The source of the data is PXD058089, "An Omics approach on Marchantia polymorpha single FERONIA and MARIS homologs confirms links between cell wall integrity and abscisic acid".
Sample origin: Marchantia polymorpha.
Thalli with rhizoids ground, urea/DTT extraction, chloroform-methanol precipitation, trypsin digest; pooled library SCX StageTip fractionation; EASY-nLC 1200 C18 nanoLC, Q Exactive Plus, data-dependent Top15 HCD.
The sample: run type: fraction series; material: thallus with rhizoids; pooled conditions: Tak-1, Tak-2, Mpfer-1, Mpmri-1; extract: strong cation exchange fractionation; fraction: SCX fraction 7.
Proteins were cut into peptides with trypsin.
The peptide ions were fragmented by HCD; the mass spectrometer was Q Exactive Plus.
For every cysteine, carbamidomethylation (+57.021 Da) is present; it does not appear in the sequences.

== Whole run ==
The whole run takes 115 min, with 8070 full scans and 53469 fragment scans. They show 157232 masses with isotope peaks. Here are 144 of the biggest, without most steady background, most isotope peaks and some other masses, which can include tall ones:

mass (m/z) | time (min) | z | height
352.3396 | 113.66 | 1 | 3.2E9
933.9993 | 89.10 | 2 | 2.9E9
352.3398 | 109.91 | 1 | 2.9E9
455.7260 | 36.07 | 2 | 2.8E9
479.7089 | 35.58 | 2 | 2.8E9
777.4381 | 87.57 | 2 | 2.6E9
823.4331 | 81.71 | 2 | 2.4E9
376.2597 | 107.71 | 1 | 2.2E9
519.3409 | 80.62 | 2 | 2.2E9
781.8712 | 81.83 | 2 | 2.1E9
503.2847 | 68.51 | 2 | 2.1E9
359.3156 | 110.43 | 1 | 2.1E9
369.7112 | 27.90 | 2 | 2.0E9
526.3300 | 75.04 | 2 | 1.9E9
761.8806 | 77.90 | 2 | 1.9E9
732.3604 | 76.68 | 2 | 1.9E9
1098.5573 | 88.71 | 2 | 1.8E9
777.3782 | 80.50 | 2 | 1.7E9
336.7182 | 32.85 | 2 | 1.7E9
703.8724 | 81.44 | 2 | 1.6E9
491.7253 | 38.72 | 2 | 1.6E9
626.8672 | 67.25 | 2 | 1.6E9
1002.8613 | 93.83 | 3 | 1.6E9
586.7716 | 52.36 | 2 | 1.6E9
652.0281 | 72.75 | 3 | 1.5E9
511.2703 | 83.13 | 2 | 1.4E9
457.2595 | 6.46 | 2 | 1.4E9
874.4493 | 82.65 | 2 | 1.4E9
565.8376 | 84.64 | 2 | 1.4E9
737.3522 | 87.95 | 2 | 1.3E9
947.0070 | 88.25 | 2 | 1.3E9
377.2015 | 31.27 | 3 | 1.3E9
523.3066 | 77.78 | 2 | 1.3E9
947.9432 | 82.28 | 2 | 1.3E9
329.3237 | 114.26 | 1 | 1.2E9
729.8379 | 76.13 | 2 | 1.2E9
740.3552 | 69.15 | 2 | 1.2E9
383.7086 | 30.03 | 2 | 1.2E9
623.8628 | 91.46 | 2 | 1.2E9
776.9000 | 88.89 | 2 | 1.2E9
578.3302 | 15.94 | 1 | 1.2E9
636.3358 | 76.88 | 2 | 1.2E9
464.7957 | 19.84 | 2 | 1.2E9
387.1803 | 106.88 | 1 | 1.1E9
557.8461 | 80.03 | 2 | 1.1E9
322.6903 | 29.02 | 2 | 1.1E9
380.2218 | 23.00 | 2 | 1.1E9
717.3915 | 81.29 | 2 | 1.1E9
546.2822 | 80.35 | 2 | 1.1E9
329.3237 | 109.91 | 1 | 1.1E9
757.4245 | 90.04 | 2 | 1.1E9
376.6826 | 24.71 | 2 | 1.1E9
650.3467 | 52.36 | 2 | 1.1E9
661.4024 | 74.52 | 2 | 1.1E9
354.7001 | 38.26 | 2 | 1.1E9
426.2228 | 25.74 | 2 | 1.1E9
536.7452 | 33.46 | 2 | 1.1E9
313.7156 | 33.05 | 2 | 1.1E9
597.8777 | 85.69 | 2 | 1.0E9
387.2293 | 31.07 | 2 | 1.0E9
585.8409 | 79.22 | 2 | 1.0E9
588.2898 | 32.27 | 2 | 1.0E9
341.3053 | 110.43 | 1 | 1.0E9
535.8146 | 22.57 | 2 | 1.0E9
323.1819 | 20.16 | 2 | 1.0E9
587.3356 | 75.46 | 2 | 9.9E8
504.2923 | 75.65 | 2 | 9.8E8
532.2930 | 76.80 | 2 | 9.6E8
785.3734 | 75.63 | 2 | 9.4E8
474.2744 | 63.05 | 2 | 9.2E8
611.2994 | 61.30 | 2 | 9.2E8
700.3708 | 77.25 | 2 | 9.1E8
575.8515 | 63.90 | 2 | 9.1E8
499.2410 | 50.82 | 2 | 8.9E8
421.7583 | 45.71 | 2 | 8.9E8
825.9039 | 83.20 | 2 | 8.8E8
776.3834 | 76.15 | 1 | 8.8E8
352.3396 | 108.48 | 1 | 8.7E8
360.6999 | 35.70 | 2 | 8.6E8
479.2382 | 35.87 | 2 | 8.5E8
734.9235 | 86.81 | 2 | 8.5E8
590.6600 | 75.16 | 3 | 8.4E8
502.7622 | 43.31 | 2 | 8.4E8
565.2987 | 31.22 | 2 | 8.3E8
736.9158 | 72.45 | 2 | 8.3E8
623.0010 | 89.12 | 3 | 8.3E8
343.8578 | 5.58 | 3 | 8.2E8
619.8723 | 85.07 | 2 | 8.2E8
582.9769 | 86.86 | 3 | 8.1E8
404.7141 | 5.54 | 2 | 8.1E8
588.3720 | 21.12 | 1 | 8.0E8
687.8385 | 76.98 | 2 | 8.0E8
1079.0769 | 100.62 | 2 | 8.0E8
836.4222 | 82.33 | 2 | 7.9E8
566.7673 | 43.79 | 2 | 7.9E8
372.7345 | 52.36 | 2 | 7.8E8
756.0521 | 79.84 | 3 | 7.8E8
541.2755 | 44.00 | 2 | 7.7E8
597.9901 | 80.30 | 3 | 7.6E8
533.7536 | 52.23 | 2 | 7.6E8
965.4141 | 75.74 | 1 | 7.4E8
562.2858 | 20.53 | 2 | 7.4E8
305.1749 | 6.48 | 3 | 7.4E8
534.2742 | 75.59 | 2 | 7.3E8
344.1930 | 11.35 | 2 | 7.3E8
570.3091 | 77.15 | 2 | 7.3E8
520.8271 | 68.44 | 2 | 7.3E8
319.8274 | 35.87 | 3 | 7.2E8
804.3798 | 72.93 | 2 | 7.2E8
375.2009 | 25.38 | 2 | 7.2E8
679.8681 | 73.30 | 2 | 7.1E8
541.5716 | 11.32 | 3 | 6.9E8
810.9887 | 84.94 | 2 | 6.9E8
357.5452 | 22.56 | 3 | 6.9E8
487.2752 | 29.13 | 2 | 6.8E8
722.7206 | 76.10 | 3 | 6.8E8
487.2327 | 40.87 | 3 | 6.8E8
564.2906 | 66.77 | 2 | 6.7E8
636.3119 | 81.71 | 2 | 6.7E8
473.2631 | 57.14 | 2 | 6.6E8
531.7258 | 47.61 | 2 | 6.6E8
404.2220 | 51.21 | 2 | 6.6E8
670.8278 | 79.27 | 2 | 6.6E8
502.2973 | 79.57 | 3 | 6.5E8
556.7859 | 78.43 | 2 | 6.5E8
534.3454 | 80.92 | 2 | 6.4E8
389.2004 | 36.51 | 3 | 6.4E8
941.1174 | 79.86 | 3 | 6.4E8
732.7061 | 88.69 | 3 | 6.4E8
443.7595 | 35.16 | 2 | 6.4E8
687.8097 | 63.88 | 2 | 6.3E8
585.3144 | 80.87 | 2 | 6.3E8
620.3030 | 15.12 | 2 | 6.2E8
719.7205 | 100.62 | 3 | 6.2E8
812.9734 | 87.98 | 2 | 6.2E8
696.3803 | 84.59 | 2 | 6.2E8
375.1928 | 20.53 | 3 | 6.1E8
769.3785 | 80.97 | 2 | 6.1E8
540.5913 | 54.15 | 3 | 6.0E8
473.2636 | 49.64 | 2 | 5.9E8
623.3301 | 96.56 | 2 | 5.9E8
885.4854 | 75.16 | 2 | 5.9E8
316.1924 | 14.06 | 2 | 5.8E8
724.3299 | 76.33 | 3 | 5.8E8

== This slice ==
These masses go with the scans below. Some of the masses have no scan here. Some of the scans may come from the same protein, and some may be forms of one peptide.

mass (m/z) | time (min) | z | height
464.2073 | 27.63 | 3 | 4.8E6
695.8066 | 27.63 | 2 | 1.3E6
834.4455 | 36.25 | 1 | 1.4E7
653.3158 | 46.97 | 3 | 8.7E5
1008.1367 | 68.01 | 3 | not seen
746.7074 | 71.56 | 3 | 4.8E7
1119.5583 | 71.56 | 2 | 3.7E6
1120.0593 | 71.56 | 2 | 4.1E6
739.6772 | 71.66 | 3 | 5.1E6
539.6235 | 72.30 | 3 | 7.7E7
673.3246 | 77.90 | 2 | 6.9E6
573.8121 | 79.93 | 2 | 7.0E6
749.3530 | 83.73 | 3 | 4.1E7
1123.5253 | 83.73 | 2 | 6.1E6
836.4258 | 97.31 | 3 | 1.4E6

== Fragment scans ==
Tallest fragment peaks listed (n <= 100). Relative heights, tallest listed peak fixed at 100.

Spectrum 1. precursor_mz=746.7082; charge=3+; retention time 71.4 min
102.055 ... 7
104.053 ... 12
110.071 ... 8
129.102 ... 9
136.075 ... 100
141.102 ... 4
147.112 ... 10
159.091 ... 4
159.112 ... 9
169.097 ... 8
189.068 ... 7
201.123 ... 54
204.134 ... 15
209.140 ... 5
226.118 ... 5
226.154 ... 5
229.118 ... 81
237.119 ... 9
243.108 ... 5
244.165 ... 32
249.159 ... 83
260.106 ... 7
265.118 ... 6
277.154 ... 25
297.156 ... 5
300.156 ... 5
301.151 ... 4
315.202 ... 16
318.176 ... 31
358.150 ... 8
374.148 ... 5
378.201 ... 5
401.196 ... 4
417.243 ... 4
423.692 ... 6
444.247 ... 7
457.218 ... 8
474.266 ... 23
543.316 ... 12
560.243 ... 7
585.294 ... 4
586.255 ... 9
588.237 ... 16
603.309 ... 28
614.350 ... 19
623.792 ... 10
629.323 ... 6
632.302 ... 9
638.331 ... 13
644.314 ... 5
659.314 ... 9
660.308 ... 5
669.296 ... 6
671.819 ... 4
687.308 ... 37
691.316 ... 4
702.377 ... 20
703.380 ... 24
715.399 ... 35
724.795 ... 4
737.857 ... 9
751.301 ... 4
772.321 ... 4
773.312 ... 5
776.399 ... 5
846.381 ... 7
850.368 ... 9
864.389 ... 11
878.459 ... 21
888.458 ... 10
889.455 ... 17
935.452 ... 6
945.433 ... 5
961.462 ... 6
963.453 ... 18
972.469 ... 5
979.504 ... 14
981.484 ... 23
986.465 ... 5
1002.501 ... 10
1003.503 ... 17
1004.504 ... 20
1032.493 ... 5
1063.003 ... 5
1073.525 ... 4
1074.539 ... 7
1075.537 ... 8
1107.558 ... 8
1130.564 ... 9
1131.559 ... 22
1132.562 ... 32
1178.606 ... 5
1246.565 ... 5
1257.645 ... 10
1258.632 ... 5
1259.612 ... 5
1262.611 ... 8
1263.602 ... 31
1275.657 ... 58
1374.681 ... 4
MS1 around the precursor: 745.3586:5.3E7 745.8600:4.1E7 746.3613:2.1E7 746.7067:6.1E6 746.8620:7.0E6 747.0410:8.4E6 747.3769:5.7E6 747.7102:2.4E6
Peaks accounted for:
y1 +K 147.11
y2 +P 244.17
y3 +A 315.20
y4 +E 444.25
y5 +V 543.32
y6 +A 614.35
y7 +T 715.40
y8 +Y 878.46
y9 +T 979.50
y11 +GA 1107.56
y12 +A 1178.61
y13 +P 1275.66
y13++ 638.33
y19++ 981.48
y20++ +Y 1063.00
b2 +LY 277.15
b3 +T 378.20
b7 864.39
b8 +V 963.45
b10 +PA 1131.56
b12 +GA 1259.61
y1-H2O 129.10
y2-H2O 226.15
y13-H2O 1257.65
y13-NH3 1258.63
y13-H2O++ 629.32
y19-H2O++ 972.47
b7-H2O 846.38
b7-H2O++ 423.69
b8-H2O 945.43
b13-H2O++ 671.82
a2 249.16
int PA-CO 141.10
int PA 169.10
int PAG 226.12
int YT 265.12
int PAGA 297.16
int AVE 300.16
int AGAT 301.15
int GYH 358.15
int GYHV 457.22
immonium E 102.06
immonium H 110.07
immonium Y 136.08
Sequence: LYTEGYHVPAGATYTAVEAPK (confidence 99%)
Further peaks fit a co-eluting peptide: VEMGANWVEGVNGK, 2+, precursor 745.36. Ions: y2 204.13, b2 229.12, y3 318.18, y4 417.24, y5 474.27, y6 603.31, y7 702.38, y8 888.46, y9 1002.50, y11 1130.56

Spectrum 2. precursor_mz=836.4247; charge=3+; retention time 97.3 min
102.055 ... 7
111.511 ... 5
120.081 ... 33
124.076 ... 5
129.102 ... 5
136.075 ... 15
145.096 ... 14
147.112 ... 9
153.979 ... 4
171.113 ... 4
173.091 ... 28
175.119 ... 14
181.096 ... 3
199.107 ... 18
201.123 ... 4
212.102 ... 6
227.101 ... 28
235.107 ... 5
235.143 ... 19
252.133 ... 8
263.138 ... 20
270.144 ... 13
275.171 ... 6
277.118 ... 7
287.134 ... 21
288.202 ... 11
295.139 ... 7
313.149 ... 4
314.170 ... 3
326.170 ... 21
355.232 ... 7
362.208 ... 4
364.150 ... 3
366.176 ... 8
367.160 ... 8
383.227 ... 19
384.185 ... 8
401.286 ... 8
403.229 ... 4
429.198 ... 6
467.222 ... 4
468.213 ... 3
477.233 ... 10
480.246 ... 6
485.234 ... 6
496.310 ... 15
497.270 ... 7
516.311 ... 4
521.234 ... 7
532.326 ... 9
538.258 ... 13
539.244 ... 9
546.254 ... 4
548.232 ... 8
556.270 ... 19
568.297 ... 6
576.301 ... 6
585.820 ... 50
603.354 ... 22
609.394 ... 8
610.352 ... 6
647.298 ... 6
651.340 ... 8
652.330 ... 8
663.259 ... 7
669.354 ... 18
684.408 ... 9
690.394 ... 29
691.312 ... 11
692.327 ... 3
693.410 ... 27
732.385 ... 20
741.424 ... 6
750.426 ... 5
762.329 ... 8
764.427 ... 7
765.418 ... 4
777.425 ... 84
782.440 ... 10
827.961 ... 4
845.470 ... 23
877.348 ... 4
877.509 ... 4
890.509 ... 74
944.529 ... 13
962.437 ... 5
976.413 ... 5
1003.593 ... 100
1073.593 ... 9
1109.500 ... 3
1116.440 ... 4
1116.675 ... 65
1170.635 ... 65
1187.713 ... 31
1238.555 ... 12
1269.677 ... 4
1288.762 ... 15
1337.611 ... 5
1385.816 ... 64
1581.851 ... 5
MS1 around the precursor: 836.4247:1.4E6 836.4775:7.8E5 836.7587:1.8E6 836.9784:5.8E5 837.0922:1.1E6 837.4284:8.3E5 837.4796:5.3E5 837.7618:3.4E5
Peaks accounted for:
y1 +K 147.11
y3 +GA 275.17
y4 +Q 403.23
y5 +L 516.31
y7 +ES 732.39
y8 +L 845.47
y11 +PEV 1170.64
y11++ 585.82
b2 +YV 263.14
b3 +V 362.21
b4 +D 477.23
b5 +V 576.30
b9 962.44
b11 +FE 1238.56
b12 +V 1337.61
y1-H2O 129.10
y2-NH3 201.12
a2 235.14
int VVD 314.17
int EVP 326.17
int SFE 364.15
int VDVD 429.20
int PSSFE 548.23
int PEVLE 568.30
int PSSFEV 647.30
immonium E 102.06
immonium F 120.08
immonium Y 136.08
Sequence: YVVDVDPSSFEVPEVLESLQGAK (confidence 99%)
Further peaks fit a co-eluting peptide: TANPTAILLSSAMLLR, 2+, precursor 836.48. Ions: b2 173.09, y1 175.12, b3 287.13, y2 288.20, b4 384.19, y3 401.29, b5 485.23, y4 532.33, b6 556.27, b7 669.35, y6 690.39, y7 777.43, b8 782.44, y8 890.51, y9 1003.59, y10 1116.68, y11 1187.71, y12 1288.76, y13 1385.82

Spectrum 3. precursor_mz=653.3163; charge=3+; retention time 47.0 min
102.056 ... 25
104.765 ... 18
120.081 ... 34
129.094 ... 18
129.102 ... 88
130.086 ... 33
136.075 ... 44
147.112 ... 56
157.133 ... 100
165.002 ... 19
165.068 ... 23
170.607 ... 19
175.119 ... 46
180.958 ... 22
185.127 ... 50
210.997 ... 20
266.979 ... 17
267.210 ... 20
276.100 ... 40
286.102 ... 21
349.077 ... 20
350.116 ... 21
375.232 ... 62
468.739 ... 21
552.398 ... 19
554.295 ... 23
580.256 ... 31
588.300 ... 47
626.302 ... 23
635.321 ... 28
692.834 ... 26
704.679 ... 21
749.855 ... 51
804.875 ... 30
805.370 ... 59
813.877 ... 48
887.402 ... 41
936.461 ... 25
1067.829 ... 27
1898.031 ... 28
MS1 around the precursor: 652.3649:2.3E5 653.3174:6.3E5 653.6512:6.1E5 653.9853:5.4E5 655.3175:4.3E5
Peaks accounted for:
y1 +K 147.11
y5 588.30
y8 +GYK 936.46
y8++ 468.74
y12++ 692.83
y13++ +N 749.86
y14++ +Q 813.88
y15++ +M(ox) 887.40
b2 +AL 185.13
y1-H2O 129.10
y1-NH3 130.09
y14-H2O++ 804.88
y14-NH3++ 805.37
a2 157.13
int M(ox)Q 276.10
immonium E 102.06
immonium F 120.08
immonium Y 136.08
Sequence: ALM(ox)QNAETFGYKPTNEK (confidence 90%)

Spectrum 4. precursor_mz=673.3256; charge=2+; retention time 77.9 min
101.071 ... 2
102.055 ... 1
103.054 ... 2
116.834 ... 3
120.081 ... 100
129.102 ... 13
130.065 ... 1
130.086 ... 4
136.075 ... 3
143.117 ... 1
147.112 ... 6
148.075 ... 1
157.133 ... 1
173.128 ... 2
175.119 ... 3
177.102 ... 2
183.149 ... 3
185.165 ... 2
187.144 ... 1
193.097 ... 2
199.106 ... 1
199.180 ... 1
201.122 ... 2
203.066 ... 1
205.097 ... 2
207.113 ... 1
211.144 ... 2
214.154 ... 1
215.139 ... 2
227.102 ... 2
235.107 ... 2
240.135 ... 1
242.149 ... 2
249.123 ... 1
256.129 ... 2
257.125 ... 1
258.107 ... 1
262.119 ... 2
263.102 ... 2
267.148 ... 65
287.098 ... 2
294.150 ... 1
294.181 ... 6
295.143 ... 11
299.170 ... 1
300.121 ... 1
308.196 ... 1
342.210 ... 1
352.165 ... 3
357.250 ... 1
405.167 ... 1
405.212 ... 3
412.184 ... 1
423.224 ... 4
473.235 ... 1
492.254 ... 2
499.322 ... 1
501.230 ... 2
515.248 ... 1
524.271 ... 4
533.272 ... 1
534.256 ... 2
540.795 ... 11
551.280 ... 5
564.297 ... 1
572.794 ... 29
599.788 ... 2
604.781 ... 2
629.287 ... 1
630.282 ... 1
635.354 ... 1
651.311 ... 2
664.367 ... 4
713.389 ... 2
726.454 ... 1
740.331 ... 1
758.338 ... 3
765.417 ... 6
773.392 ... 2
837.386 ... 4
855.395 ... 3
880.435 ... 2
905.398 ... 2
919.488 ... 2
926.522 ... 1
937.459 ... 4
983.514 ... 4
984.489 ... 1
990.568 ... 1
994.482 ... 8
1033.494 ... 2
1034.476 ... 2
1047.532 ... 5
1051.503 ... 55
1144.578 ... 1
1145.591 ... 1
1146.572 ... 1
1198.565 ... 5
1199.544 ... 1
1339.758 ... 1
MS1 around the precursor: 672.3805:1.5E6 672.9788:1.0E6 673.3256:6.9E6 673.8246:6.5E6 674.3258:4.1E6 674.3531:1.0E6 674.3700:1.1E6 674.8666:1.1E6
Peaks accounted for:
y1 +K 147.11
y2 +F 294.18
y3 +E 423.22
y4 +Q 551.28
y5 +L 664.37
y6 +T 765.42
y7 +D 880.44
y8 +G 937.46
y9 +G 994.48
y10 +G 1051.50
y11 +F 1198.57
y11++ 599.79
b2 +FF 295.14
b3 +G 352.17
b11 1199.54
y1-H2O 129.10
y1-NH3 130.09
y3-H2O 405.21
y4-H2O 533.27
y4-NH3 534.26
y10-H2O 1033.49
a2 267.15
int FG-CO 177.10
int TL-CO 187.14
int FG 205.10
int LQ-CO 214.15
int TL 215.14
int LQ 242.15
int QE 258.11
int FGG 262.12
int GGGD 287.10
immonium Q 101.07
immonium E 102.06
immonium F 120.08
Sequence: FFGGGDTLQEFK (confidence 99%)
Further peaks fit a co-eluting peptide: SDPPIWSEIM(ox)R, 2+, precursor 673.82. Ions: y1 175.12, b2 203.07, b3 300.12, y5 651.31, y6 837.39, y8 1047.53, y9 1144.58

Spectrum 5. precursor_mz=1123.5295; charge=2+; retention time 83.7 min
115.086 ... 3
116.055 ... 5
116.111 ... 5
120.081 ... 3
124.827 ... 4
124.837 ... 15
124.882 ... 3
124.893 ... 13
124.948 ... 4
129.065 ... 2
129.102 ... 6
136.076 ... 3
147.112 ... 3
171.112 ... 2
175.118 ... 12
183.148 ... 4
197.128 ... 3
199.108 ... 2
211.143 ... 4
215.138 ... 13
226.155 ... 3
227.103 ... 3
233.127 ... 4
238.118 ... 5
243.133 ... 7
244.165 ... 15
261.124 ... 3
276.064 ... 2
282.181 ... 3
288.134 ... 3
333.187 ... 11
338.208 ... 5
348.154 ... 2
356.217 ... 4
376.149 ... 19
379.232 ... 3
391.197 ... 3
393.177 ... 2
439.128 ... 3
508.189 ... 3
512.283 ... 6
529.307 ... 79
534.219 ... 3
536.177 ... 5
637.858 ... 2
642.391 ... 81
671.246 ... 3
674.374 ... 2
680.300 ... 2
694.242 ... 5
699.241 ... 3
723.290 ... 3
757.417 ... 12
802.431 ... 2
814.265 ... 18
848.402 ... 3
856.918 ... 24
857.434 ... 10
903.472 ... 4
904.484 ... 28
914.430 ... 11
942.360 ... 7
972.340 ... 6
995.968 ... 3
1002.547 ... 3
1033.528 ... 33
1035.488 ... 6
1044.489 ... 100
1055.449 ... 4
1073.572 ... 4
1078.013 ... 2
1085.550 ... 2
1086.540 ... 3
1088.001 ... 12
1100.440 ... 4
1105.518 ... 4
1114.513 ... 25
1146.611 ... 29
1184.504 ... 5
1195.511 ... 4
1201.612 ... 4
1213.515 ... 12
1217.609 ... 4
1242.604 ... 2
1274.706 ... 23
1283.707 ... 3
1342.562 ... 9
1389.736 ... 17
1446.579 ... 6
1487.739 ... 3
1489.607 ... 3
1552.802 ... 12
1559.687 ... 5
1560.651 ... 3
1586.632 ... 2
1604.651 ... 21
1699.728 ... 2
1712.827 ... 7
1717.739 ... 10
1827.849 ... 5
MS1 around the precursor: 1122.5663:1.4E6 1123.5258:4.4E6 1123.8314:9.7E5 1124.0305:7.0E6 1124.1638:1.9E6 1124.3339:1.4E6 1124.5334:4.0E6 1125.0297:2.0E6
Peaks accounted for:
y1 +R 175.12
y3 +GT 333.19
y5 +PV 529.31
y6 +I 642.39
y7 +D 757.42
y8 +F 904.48
y9 +E 1033.53
y10 +L 1146.61
y11 +K 1274.71
y11++ 637.86
y12 +D 1389.74
y13 +Y 1552.80
y14 +C 1712.83
y14++ 856.92
y15 +D 1827.85
y15++ 914.43
y16++ +Y 995.97
y17++ +P 1044.49
y18++ +S 1088.00
b5 534.22
b6 +C 694.24
b8 +YD 972.34
b9 +K 1100.44
b10 +L 1213.52
b11 +E 1342.56
b13 +FD 1604.65
b14 +I 1717.74
y5-NH3 512.28
y14-NH3++ 848.40
y17-H2O++ 1035.49
b3-H2O 238.12
b10-H2O 1195.51
b13-H2O 1586.63
b14-H2O 1699.73
precursor-H2O++ 1114.51
int IP-CO 183.15
int PV 197.13
int IP 211.14
int LE-CO 215.14
int PY-CO 233.13
int LE 243.13
int PY 261.12
int DC 276.06
int SPY 348.15
int PYD 376.15
int YDC 439.13
int PYDC 536.18
int PYDCY 699.24
int PYDCYD 814.27
immonium F 120.08
immonium Y 136.08
Sequence: ASPYDCYDKLEFDIPVGTR (confidence 99%)

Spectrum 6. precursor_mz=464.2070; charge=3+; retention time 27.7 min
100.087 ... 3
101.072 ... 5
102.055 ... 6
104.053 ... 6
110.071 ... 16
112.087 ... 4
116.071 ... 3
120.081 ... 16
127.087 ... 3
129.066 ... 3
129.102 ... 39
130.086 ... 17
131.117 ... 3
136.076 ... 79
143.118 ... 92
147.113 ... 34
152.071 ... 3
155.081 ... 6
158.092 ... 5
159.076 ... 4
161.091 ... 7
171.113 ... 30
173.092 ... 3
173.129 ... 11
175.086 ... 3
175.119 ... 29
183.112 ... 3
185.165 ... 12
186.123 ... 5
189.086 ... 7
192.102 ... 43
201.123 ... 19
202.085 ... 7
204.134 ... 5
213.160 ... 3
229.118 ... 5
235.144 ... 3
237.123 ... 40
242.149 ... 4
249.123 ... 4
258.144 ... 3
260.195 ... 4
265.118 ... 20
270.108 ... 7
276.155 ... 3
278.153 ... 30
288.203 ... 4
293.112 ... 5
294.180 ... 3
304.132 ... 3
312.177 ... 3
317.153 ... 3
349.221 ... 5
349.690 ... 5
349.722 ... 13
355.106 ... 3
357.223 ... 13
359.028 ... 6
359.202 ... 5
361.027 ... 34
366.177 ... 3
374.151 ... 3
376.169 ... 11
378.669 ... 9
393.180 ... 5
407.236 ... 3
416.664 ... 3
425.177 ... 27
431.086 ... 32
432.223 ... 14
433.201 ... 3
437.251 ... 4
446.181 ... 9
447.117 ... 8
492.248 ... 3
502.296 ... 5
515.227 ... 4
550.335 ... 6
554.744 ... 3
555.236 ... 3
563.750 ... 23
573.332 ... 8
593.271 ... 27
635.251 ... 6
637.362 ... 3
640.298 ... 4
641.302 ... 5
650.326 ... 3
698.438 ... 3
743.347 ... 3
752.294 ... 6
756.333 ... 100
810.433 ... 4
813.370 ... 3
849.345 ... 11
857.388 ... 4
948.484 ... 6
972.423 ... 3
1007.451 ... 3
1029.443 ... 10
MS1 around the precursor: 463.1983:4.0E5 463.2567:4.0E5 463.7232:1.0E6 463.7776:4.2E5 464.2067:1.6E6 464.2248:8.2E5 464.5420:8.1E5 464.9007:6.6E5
Peaks accounted for:
y1 +K 147.11
y2 +M 278.15
y3 +D 393.18
y4 +V 492.25
y7 +GGH 743.35
y8 +N 857.39
y9 +D 972.42
y10 +G 1029.44
y10++ 515.23
y11++ +P 563.75
y11+++ 376.17
b2 +YT 265.12
y1-H2O 129.10
y1-NH3 130.09
y11-H2O++ 554.74
y11-NH3++ 555.24
a2 237.12
int PGD 270.11
immonium M 104.05
immonium H 110.07
immonium Y 136.08
Sequence: YTPGDNGGHVDMK (confidence 99%)

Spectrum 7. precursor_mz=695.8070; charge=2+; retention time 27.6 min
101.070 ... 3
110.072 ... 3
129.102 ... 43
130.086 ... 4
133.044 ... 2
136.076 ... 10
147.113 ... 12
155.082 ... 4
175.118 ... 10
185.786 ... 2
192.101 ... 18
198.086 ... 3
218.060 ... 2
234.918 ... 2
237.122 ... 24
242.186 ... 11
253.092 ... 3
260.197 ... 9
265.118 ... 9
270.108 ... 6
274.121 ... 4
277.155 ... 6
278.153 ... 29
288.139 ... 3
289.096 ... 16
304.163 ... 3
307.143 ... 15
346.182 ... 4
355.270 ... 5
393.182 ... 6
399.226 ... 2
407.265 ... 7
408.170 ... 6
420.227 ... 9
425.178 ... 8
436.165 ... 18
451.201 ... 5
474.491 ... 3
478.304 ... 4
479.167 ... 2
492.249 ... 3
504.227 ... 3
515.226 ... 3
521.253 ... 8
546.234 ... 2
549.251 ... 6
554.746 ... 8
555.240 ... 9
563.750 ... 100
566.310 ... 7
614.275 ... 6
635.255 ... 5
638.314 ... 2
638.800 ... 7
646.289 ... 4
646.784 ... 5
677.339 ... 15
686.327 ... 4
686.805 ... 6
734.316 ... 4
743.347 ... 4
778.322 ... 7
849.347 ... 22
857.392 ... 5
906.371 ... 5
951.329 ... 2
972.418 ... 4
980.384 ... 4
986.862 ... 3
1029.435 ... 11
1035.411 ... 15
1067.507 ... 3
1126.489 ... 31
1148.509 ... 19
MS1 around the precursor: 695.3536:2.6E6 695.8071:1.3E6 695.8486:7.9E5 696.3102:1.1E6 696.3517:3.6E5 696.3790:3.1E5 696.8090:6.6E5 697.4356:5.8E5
Same neutral mass as scan 6, in a different charge state and at about the same time. Recurring here: scan 6's y3, y4, y7, y8, y9, y10, y10++ and y11++.
Peaks accounted for:
y1 +K 147.11
y2 +M 278.15
y3 +D 393.18
y4 +V 492.25
y6 +GH 686.33
y7 +G 743.35
y8 +N 857.39
y9 +D 972.42
y10 +G 1029.44
y10++ 515.23
y11 +P 1126.49
y11++ 563.75
y12++ +T 614.28
b2 +YT 265.12
y1-H2O 129.10
y1-NH3 130.09
y11-H2O++ 554.75
y11-NH3++ 555.24
a2 237.12
precursor-H2O++ 686.81
int PG 155.08
int PGD 270.11
immonium H 110.07
immonium Y 136.08
Sequence: YTPGDNGGHVDMK (confidence 99%)

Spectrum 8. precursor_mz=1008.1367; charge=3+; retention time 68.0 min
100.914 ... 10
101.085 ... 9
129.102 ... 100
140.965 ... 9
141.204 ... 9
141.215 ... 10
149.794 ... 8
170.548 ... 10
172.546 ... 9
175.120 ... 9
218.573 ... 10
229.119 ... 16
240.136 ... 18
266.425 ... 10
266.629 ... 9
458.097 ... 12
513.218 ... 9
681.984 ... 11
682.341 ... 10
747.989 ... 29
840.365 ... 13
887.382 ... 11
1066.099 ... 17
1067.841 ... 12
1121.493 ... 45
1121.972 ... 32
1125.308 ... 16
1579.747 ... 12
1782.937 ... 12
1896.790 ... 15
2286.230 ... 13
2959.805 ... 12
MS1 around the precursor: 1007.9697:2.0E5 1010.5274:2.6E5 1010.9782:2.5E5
Peaks accounted for: no ion series assigned
Sequence: unknown

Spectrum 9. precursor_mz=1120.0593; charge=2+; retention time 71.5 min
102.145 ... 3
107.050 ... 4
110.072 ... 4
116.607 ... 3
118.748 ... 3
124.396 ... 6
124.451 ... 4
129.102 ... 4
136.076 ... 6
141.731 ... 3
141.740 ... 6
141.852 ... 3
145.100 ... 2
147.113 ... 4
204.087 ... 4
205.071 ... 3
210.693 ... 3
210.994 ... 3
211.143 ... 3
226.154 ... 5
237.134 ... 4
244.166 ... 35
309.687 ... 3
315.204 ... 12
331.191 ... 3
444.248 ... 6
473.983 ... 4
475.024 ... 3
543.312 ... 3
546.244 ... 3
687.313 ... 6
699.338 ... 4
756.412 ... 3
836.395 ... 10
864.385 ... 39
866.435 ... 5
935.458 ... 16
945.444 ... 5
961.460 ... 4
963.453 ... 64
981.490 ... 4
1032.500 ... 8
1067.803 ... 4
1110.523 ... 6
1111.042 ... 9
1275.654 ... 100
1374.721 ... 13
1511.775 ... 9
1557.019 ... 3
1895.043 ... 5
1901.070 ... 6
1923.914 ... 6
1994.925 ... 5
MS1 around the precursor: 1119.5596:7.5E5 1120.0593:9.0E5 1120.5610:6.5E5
Peaks accounted for:
y1 +K 147.11
y2 +P 244.17
y3 +A 315.20
y4 +E 444.25
y5 +V 543.31
y13 1275.65
y14 +V 1374.72
y15 +H 1511.78
y17++ +GY 866.44
y19++ +TE 981.49
b7 864.39
b8 +V 963.45
b18 1923.91
b19 +A 1994.93
y1-H2O 129.10
y2-H2O 226.15
b8-H2O 945.44
a7 836.40
a8 935.46
precursor-NH3++ 1111.04
int HV 237.13
immonium H 110.07
immonium Y 136.08
Sequence: LYTEGYHVPAGATYTAVEAPK picked at isotope +1 (confidence 99%)

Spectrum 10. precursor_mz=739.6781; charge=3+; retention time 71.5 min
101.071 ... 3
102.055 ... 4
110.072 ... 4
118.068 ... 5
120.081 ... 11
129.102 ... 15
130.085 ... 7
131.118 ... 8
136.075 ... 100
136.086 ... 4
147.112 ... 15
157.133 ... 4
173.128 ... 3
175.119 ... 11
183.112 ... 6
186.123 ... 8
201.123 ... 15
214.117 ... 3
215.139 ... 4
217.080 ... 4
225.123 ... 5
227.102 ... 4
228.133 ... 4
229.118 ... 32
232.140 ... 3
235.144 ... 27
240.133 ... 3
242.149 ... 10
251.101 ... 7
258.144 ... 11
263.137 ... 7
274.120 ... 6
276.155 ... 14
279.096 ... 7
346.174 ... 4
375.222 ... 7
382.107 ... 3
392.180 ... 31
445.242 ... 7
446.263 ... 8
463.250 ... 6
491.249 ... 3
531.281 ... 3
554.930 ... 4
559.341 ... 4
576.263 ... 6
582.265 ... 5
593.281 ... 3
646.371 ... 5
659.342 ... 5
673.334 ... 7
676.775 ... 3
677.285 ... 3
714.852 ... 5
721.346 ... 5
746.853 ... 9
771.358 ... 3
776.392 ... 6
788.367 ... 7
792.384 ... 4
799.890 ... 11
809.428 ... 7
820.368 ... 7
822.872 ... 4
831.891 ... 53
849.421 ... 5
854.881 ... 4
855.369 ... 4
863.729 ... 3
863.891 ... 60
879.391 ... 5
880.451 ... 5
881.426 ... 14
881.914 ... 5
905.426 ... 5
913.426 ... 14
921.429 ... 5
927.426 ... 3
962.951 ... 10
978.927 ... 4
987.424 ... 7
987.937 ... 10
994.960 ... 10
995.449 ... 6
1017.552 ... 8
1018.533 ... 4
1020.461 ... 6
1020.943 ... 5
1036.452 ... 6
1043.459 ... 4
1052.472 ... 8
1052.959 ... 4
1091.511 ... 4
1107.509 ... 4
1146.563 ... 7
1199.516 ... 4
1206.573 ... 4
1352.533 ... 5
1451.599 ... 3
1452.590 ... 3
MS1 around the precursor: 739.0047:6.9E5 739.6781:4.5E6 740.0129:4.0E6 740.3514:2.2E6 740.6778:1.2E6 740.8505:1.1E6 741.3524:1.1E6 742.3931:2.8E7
Peaks accounted for:
y1 +K 147.11
y2 +E 276.16
y3 +V 375.22
y4 +A 446.26
y5 +L 559.34
y6 +S 646.37
y7 +Y 809.43
y9 +HA 1017.55
y10 +E 1146.56
y12++ +AQ 673.33
y13++ +M(ox) 746.85
y14++ +M(ox) 820.37
y15++ +S 863.89
y16++ +V 913.43
y17++ +Y 994.96
y18++ +D 1052.47
b2 +LD 229.12
b3 +Y 392.18
b4 +V 491.25
y1-H2O 129.10
y1-NH3 130.09
y2-H2O 258.14
y15-CH4SO++ 831.89
y15-H2O++ 854.88
y15-NH3++ 855.37
y16-CH4SO++ 881.43
y17-CH4SO++ 962.95
y18-H2O++ 1043.46
b8-CH4SO 879.39
a2 201.12
a4 463.25
int YV-CO 235.14
int YS 251.10
int YV 263.14
int DY 279.10
int SM(ox)M(ox) 382.11
immonium Q 101.07
immonium E 102.06
immonium H 110.07
immonium Y 136.08
Sequence: LDYVSM(ox)M(ox)AQEHAYSLAVEK (confidence 99%)

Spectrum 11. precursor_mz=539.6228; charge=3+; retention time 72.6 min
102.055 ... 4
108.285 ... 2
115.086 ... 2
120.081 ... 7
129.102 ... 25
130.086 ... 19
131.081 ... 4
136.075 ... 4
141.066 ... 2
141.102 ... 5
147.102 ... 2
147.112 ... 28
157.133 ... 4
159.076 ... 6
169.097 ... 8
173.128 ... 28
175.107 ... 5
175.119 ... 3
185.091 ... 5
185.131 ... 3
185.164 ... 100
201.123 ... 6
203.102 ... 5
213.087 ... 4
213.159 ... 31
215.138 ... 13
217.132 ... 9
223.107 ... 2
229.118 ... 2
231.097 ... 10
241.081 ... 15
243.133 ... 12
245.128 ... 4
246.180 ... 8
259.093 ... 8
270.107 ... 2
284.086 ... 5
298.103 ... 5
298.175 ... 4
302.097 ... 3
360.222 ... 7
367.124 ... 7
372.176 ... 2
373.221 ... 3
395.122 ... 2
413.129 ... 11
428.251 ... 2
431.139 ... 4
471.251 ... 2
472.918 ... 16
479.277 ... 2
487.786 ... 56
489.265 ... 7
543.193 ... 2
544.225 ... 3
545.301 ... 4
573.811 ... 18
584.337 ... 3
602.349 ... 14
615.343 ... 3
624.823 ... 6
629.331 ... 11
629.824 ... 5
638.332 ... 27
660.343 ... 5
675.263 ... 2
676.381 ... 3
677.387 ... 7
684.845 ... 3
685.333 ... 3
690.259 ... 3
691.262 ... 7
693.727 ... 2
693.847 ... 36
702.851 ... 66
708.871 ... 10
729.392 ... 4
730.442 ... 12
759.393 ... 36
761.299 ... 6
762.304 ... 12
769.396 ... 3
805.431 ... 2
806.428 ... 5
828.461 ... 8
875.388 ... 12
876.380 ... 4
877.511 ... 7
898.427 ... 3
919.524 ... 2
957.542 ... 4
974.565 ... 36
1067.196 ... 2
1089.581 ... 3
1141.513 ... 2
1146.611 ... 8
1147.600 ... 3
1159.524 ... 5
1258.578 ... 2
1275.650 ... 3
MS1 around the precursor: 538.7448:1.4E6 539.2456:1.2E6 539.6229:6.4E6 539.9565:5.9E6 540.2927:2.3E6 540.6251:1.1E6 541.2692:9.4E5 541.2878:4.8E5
Peaks accounted for:
y1 +K 147.11
y2 +V 246.18
y3 +N 360.22
y4 +E 489.27
y5 +L 602.35
y6 +K 730.44
y7 +F 877.51
y8 +P 974.57
y8++ 487.79
y9 +D 1089.58
y9++ 545.30
y10 +G 1146.61
y10++ 573.81
y11 +E 1275.65
y11++ 638.33
y12++ +E 702.85
y13++ +L 759.39
b2 +VL 213.16
y1-H2O 129.10
y1-NH3 130.09
y4-H2O 471.25
y5-H2O 584.34
y8-NH3 957.54
y8-NH3++ 479.28
y12-H2O++ 693.85
a2 185.16
int DP-CO 185.09
int DP 213.09
int LE-CO 215.14
int PF-CO 217.13
int EE-CO 231.10
int EE-H2O 241.08
int LE 243.13
int PF 245.13
int EE 259.09
int GDP 270.11
int EGD-H2O 284.09
int EGD 302.10
int LEE 372.18
int PFK 373.22
int EEGD 431.14
int PFKLEN 729.39
immonium E 102.06
immonium F 120.08
Sequence: VLEEGDPFKLENVK (confidence 99%)

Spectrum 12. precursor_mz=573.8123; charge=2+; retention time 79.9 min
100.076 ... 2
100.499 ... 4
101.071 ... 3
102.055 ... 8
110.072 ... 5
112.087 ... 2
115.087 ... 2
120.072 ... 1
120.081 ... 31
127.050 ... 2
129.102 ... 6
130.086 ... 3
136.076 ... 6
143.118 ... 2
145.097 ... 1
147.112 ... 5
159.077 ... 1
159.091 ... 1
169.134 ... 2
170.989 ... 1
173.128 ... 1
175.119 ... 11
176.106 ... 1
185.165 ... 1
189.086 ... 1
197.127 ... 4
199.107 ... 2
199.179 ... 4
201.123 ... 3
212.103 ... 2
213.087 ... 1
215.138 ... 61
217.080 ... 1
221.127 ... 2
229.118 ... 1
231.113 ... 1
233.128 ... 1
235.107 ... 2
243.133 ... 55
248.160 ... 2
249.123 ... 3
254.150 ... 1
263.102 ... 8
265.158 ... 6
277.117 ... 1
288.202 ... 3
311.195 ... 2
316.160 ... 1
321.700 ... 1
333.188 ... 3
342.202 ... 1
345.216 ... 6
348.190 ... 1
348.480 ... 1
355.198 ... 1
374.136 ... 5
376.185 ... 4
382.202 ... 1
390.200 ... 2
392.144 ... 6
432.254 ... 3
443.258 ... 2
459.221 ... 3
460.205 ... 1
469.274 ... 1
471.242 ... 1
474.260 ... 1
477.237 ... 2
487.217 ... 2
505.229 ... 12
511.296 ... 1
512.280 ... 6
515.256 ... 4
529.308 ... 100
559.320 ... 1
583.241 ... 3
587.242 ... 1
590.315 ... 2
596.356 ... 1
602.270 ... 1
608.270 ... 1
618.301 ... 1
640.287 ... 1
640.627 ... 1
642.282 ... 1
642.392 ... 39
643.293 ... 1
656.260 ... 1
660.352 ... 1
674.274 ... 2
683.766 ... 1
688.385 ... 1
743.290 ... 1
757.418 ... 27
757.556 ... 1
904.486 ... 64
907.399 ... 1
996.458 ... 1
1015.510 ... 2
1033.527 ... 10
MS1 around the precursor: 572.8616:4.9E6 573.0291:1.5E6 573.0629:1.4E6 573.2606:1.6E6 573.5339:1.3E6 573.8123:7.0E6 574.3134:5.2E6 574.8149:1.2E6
Against scan 5, the neutral mass is about 1099.43 Da lighter. Shared peaks include scan 5's y1, y3, y5, y6, y7, y8 and y9. Moved by the same mass: scan 5's b11 to 243.13 (b2 here), b13 to 505.23 (b4 here).
Peaks accounted for:
y1 +R 175.12
y3 +GT 333.19
y4 +V 432.25
y5 +P 529.31
y5++ 265.16
y6 +I 642.39
y6++ 321.70
y7 +D 757.42
y8 +F 904.49
y9 +E 1033.53
b2 +LE 243.13
b3 +F 390.20
b4 +D 505.23
y3-NH3 316.16
y5-H2O 511.30
y5-NH3 512.28
y9-H2O 1015.51
b4-H2O 487.22
a2 215.14
int GT 159.08
int PV-CO 169.13
int PV 197.13
int DI-CO 201.12
int DI 229.12
int FD-CO 235.11
int EF-CO 249.12
int PVG 254.15
int FD 263.10
int EF 277.12
int PVGT 355.20
int EFD-H2O 374.14
int FDI 376.19
int EFD 392.14
immonium E 102.06
immonium R-NH3 112.09
immonium F 120.08
Sequence: LEFDIPVGTR (confidence 99%)

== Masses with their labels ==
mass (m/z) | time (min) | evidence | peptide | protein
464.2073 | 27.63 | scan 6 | YTPGDNGGHVDMK | Phosphoglycerate kinase (A0AAF6BYG4)
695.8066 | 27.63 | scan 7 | YTPGDNGGHVDMK | Phosphoglycerate kinase (A0AAF6BYG4)
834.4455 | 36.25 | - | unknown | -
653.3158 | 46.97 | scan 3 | ALM(ox)QNAETFGYKPTNEK | Phosphoglycerate kinase (A0AAF6BYG4)
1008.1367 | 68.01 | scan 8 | unknown | -
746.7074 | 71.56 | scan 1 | LYTEGYHVPAGATYTAVEAPK | NADH dehydrogenase [ubiquinone] iron-sulfur protein 2 (A0A176W783)
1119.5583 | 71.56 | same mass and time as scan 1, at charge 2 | LYTEGYHVPAGATYTAVEAPK | NADH dehydrogenase [ubiquinone] iron-sulfur protein 2 (A0A176W783)
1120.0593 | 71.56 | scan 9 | LYTEGYHVPAGATYTAVEAPK picked at isotope +1 | NADH dehydrogenase [ubiquinone] iron-sulfur protein 2 (A0A176W783)
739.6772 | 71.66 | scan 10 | LDYVSM(ox)M(ox)AQEHAYSLAVEK | NADH dehydrogenase [ubiquinone] iron-sulfur protein 2 (A0A176W783)
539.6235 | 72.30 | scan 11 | VLEEGDPFKLENVK | Phosphoglycerate kinase (A0AAF6BYG4)
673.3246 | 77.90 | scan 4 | FFGGGDTLQEFK | Phosphoglycerate kinase (A0AAF6BYG4)
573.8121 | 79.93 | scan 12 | LEFDIPVGTR | NADH dehydrogenase [ubiquinone] iron-sulfur protein 2 (A0A176W783)
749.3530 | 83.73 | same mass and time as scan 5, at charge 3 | ASPYDCYDKLEFDIPVGTR | NADH dehydrogenase [ubiquinone] iron-sulfur protein 2 (A0A176W783)
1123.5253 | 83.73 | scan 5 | ASPYDCYDKLEFDIPVGTR | NADH dehydrogenase [ubiquinone] iron-sulfur protein 2 (A0A176W783)
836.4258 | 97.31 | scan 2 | YVVDVDPSSFEVPEVLESLQGAK | Phosphoglycerate kinase (A0AAF6BYG4)

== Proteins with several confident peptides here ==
- Scans 1, 5, 9, 10 and 12: 4 peptides of NADH dehydrogenase [ubiquinone] iron-sulfur protein 2 (AXG93_3036s1170, A0A176W783). These scans cover residues 144-162, 310-328 and 389-409 of its 468 residues.
- Scans 2, 3, 4, 6, 7 and 11: 5 peptides of Phosphoglycerate kinase (Mp_7g11540, A0AAF6BYG4). These scans cover residues 4-16, 342-364, 398-409 and 437-467 of its 468 residues.